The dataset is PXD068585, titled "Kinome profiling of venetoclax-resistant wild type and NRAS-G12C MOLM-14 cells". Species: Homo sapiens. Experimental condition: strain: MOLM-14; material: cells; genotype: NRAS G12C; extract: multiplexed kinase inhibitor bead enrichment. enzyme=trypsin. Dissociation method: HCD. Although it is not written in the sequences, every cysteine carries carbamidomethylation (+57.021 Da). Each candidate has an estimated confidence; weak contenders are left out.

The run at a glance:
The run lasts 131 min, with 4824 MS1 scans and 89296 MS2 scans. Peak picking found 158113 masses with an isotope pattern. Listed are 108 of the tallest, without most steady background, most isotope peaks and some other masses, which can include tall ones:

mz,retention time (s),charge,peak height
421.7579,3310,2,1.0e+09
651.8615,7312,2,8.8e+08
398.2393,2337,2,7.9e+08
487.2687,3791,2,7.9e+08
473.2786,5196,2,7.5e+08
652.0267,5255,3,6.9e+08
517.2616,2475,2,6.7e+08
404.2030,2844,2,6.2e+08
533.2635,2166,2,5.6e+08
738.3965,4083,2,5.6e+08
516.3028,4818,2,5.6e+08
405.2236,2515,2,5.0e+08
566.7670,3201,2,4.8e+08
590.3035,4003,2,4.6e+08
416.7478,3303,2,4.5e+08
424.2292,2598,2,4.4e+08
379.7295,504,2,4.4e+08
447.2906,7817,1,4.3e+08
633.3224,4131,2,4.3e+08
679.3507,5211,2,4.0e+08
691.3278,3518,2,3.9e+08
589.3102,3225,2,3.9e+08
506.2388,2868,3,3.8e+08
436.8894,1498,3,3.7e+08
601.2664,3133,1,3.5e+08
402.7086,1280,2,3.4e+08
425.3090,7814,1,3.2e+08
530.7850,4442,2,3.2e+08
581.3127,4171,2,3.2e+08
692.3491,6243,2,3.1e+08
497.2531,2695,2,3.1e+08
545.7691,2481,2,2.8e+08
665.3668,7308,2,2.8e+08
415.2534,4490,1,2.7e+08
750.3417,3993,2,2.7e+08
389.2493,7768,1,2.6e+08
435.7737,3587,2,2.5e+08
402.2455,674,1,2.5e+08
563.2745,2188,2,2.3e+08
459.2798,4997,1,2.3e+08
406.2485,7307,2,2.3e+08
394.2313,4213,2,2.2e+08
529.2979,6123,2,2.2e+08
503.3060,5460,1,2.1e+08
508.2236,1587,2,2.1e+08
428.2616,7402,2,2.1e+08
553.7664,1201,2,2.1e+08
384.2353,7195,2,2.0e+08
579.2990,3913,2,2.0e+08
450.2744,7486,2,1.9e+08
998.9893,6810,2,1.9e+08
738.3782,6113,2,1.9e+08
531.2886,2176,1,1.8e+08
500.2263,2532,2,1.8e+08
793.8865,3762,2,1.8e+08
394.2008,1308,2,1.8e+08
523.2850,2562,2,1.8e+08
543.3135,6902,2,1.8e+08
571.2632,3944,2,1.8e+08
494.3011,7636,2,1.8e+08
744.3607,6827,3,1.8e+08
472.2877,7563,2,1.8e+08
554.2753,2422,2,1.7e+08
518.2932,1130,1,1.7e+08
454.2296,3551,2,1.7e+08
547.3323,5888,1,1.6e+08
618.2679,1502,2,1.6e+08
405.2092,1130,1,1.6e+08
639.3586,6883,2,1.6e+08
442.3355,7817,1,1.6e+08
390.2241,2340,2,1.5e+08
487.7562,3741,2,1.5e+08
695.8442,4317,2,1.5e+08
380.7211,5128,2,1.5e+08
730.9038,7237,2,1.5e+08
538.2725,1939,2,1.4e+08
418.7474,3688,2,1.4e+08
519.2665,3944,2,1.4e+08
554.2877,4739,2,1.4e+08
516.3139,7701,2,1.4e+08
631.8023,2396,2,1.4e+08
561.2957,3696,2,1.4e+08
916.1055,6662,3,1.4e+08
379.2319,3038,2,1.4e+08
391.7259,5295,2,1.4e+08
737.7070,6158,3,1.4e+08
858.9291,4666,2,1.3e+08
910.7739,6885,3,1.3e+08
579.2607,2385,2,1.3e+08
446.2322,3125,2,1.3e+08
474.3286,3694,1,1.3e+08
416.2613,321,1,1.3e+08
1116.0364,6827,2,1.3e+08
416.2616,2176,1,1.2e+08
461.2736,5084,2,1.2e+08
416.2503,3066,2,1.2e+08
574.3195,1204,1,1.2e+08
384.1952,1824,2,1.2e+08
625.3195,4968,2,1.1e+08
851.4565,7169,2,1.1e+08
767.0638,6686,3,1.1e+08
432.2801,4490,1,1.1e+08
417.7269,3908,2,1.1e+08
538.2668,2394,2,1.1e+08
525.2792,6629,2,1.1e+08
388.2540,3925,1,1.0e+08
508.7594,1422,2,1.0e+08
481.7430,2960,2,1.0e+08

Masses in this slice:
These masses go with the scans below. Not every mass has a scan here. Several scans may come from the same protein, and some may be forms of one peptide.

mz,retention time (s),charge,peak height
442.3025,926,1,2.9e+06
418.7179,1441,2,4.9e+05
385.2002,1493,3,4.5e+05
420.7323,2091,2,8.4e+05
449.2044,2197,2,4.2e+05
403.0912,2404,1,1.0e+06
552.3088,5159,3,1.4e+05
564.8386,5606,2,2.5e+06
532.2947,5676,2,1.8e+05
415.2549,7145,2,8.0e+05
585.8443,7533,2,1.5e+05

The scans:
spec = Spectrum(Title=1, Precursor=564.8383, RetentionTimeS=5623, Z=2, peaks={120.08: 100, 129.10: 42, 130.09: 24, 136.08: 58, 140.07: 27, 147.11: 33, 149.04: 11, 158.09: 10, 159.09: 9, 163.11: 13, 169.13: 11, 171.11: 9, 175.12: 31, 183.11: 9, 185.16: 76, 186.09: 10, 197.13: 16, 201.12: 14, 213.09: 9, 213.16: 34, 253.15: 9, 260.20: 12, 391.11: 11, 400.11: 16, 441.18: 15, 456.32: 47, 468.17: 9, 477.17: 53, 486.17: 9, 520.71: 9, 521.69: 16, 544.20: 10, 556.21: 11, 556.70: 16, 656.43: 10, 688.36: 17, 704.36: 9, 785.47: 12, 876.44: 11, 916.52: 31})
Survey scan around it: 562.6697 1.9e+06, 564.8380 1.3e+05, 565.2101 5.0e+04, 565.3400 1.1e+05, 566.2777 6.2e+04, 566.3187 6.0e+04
Possible peptides: {"IVMETVPVLK": "99%"}
Source protein: NF-kappa-B essential modulator (IKBKG, Q9Y6K9)
Matched peaks: a(2) (185.16) | y(4) (456.32) | y(1)-H2O (129.10) | b(2) (213.16) | y(1) (147.11) | y(8) (916.52) | y(1)-NH3 (130.09) | y(7) (785.47) | y(2) (260.20) | y(6) (656.43)

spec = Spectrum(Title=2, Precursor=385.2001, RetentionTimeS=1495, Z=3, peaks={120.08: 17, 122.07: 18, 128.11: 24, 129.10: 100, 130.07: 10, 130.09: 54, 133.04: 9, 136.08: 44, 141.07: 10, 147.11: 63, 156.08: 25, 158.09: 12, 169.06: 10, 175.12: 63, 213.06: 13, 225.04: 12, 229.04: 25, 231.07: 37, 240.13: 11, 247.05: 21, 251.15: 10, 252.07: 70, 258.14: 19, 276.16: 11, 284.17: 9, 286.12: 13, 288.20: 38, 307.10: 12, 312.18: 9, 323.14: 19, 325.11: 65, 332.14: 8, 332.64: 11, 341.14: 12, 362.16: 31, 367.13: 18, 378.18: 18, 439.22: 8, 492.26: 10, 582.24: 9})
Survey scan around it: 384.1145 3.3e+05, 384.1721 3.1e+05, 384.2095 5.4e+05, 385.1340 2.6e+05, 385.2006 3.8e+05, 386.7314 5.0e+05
Possible peptides: no reliable match

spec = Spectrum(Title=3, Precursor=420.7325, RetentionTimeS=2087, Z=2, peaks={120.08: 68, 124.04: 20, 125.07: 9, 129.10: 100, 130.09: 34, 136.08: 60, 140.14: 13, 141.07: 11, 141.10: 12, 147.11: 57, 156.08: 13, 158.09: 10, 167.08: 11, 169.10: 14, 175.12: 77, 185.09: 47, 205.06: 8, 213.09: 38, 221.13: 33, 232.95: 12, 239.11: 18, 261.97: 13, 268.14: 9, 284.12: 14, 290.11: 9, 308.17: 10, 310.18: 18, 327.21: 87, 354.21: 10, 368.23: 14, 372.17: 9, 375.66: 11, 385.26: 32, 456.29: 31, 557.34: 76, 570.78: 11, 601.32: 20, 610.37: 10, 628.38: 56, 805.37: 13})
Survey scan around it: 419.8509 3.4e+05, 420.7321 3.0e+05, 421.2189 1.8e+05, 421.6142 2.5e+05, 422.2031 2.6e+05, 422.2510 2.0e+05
Possible peptides: {"DPATAPLR": "99%"}
Source protein: Dual specificity tyrosine-phosphorylation-regulated kinase 1A (DYRK1A, Q13627)
Matched peaks: y(1) (175.12) | y(5) (557.34) | y(6) (628.38) | a(2) (185.09) | b(2) (213.09) | y(3) (385.26) | y(4) (456.29) | y(3)-NH3 (368.23) | b(3) (284.12) | y(1)-NH3 (158.09) | y(7)-H2O++ (354.21) | y(6)-H2O (610.37)

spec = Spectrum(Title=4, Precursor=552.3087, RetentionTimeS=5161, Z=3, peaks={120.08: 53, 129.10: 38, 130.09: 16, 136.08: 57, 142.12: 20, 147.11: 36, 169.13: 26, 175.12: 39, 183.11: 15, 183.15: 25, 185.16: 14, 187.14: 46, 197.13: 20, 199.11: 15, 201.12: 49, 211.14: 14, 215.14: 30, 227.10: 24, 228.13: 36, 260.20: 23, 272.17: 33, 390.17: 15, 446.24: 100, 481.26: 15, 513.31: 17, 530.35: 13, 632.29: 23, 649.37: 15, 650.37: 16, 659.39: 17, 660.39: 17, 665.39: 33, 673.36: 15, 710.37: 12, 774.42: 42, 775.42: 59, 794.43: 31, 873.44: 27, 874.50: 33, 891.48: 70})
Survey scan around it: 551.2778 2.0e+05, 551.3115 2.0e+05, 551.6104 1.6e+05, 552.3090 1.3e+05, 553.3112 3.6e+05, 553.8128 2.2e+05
Possible peptides: {"KELLQEQLEQLQR": "60%", "something else": "40%"}
Source protein: NF-kappa-B essential modulator (IKBKG, Q9Y6K9), if the peptide is right
Matched peaks: y(1) (175.12) | y(5) (673.36)

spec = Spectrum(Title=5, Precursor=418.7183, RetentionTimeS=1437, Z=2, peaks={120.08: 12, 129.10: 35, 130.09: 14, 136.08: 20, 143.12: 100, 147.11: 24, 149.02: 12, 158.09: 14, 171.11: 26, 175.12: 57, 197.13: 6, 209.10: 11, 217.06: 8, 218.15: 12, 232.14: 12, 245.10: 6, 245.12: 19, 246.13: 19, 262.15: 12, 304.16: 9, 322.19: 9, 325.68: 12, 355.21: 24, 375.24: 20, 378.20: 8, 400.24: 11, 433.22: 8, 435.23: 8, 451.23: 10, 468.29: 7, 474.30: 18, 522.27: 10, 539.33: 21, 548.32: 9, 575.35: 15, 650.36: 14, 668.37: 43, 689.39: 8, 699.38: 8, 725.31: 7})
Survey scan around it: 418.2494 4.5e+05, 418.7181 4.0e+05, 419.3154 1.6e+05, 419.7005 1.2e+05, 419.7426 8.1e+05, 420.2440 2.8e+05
Possible peptides: {"M(+15.99)NTVLSR": "99%"}
Source protein: Signal peptidase complex subunit 3 (SPCS3, P61009)
Matched peaks: y(1) (175.12) | y(3) (375.24) | y(2)-NH3 (245.12) | y(4) (474.30) | y(5) (575.35) | y(1)-NH3 (158.09) | y(2) (262.15) | y(6) (689.39)

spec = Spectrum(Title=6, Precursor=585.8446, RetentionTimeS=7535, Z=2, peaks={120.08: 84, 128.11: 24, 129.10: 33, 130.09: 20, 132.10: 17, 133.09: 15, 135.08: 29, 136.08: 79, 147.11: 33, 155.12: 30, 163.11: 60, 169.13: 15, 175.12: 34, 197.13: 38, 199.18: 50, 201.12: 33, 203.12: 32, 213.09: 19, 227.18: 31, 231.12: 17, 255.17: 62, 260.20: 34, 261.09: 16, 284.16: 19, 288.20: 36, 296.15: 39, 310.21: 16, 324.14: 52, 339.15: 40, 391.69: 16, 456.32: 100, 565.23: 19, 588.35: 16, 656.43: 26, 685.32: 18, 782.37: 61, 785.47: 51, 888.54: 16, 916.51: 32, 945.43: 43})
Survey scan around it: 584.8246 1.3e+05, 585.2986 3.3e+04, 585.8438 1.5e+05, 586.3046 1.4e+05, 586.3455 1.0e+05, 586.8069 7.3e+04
Relative to scan 1, the neutral mass is about 42.01 Da heavier. Shared peaks include scan 1's y(1), y(2), y(4), y(6), y(7) and y(8). Moved by the same mass: that scan's b(2) to 255.17.
Possible peptides: {"(+42.01)-IVMETVPVLK": "75%", "something else": "25%"}
Source protein: NF-kappa-B essential modulator (IKBKG, Q9Y6K9), if the peptide is right
Matched peaks: y(4) (456.32) | b(2) (255.17) | y(7) (785.47) | y(2) (260.20) | y(1)-H2O (129.10) | y(1) (147.11) | y(8) (916.51) | a(2) (227.18) | y(6) (656.43) | a(1) (128.11) | y(1)-NH3 (130.09) | internal PVL (310.21)

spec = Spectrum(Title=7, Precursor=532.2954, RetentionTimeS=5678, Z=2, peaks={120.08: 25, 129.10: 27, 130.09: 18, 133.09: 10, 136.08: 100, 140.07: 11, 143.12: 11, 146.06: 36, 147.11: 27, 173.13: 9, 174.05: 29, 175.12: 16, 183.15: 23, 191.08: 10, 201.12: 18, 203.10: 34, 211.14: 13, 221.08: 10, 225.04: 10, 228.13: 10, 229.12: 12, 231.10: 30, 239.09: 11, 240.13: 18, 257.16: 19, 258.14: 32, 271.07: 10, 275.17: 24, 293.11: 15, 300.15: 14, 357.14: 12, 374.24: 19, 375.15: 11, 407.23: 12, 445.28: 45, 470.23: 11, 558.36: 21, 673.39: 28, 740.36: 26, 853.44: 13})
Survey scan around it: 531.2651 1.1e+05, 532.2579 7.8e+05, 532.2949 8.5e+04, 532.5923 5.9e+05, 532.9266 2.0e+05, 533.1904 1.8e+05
Possible peptides: {"IPLFGEPYK": "99%"}
Source protein: AF4/FMR2 family member 1 (AFF1, P51825)
Matched peaks: Y immonium (136.08) | y(1) (147.11) | y(1)-H2O (129.10) | y(6) (740.36) | F immonium (120.08) | a(2) (183.15) | y(1)-NH3 (130.09) | b(2) (211.14) | y(7) (853.44) | y(3) (407.23)

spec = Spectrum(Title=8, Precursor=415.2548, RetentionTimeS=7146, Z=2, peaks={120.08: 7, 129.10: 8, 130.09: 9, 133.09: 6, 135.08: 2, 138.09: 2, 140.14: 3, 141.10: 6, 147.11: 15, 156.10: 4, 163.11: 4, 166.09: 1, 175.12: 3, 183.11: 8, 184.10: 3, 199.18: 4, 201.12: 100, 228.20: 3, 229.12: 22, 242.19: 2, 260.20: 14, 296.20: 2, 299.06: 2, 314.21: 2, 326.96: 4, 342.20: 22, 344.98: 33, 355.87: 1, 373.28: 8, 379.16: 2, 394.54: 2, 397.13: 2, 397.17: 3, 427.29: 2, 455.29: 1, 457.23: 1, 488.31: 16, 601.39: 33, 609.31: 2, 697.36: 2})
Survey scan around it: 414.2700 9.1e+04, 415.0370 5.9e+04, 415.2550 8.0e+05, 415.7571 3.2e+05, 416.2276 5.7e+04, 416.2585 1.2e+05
Possible peptides: {"DLLDLIK": "75%", "EVIDLLK": "5%", "something else": "20%"}
More than one peptide fits the precursor and some of the fragments.
Matched peaks (first sequence): a(2) (201.12) | y(5) (601.39) | b(3) (342.20) | b(2) (229.12) | y(4) (488.31) | y(1) (147.11) | y(2) (260.20) | y(1)-NH3 (130.09) | y(1)-H2O (129.10) | y(3) (373.28) | a(3) (314.21) | y(2)-H2O (242.19) | internal LLDL (455.29) | b(4) (457.23)

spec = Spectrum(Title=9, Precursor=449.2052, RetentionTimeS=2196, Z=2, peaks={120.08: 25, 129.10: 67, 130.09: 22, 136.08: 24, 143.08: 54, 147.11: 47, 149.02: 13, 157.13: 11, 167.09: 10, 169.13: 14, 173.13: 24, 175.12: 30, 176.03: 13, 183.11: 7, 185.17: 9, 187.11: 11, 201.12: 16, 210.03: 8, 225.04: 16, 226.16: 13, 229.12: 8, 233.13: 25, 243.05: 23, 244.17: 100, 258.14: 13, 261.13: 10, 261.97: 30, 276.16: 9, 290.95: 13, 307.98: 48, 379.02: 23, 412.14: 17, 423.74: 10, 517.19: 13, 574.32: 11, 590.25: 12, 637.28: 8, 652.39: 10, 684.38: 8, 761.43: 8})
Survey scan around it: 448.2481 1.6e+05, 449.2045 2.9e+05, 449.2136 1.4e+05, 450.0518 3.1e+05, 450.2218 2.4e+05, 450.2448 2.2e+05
Possible peptides: {"M(+15.99)LDYDPK": "95%"}
Source protein: Dual specificity tyrosine-phosphorylation-regulated kinase 1A (DYRK1A, Q13627)
Matched peaks: y(2) (244.17) | y(1)-H2O (129.10) | y(1) (147.11) | a(2) (233.13) | Y immonium (136.08) | y(1)-NH3 (130.09) | y(2)-H2O (226.16) | b(5)-CH4SO (590.25) | b(2) (261.13) | y(5) (637.28)

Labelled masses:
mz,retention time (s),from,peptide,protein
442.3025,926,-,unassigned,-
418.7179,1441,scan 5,M(+15.99)NTVLSR,SPCS3
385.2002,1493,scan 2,unassigned,-
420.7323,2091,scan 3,DPATAPLR,DYRK1A
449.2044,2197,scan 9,M(+15.99)LDYDPK,DYRK1A
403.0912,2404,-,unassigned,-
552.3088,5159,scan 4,KELLQEQLEQLQR (uncertain),"IKBKG, if the peptide is right"
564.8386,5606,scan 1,IVMETVPVLK,IKBKG
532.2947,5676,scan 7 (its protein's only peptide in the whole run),IPLFGEPYK,AFF1 (rests on one peptide)
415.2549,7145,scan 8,DLLDLIK (uncertain),-
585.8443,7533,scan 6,(+42.01)-IVMETVPVLK (uncertain),"IKBKG, if the peptide is right"

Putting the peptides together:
- Scans 3 and 9: 2 peptides of Dual specificity tyrosine-phosphorylation-regulated kinase 1A (DYRK1A, Q13627). These scans cover residues 87-94 and 459-465 of its 763 residues.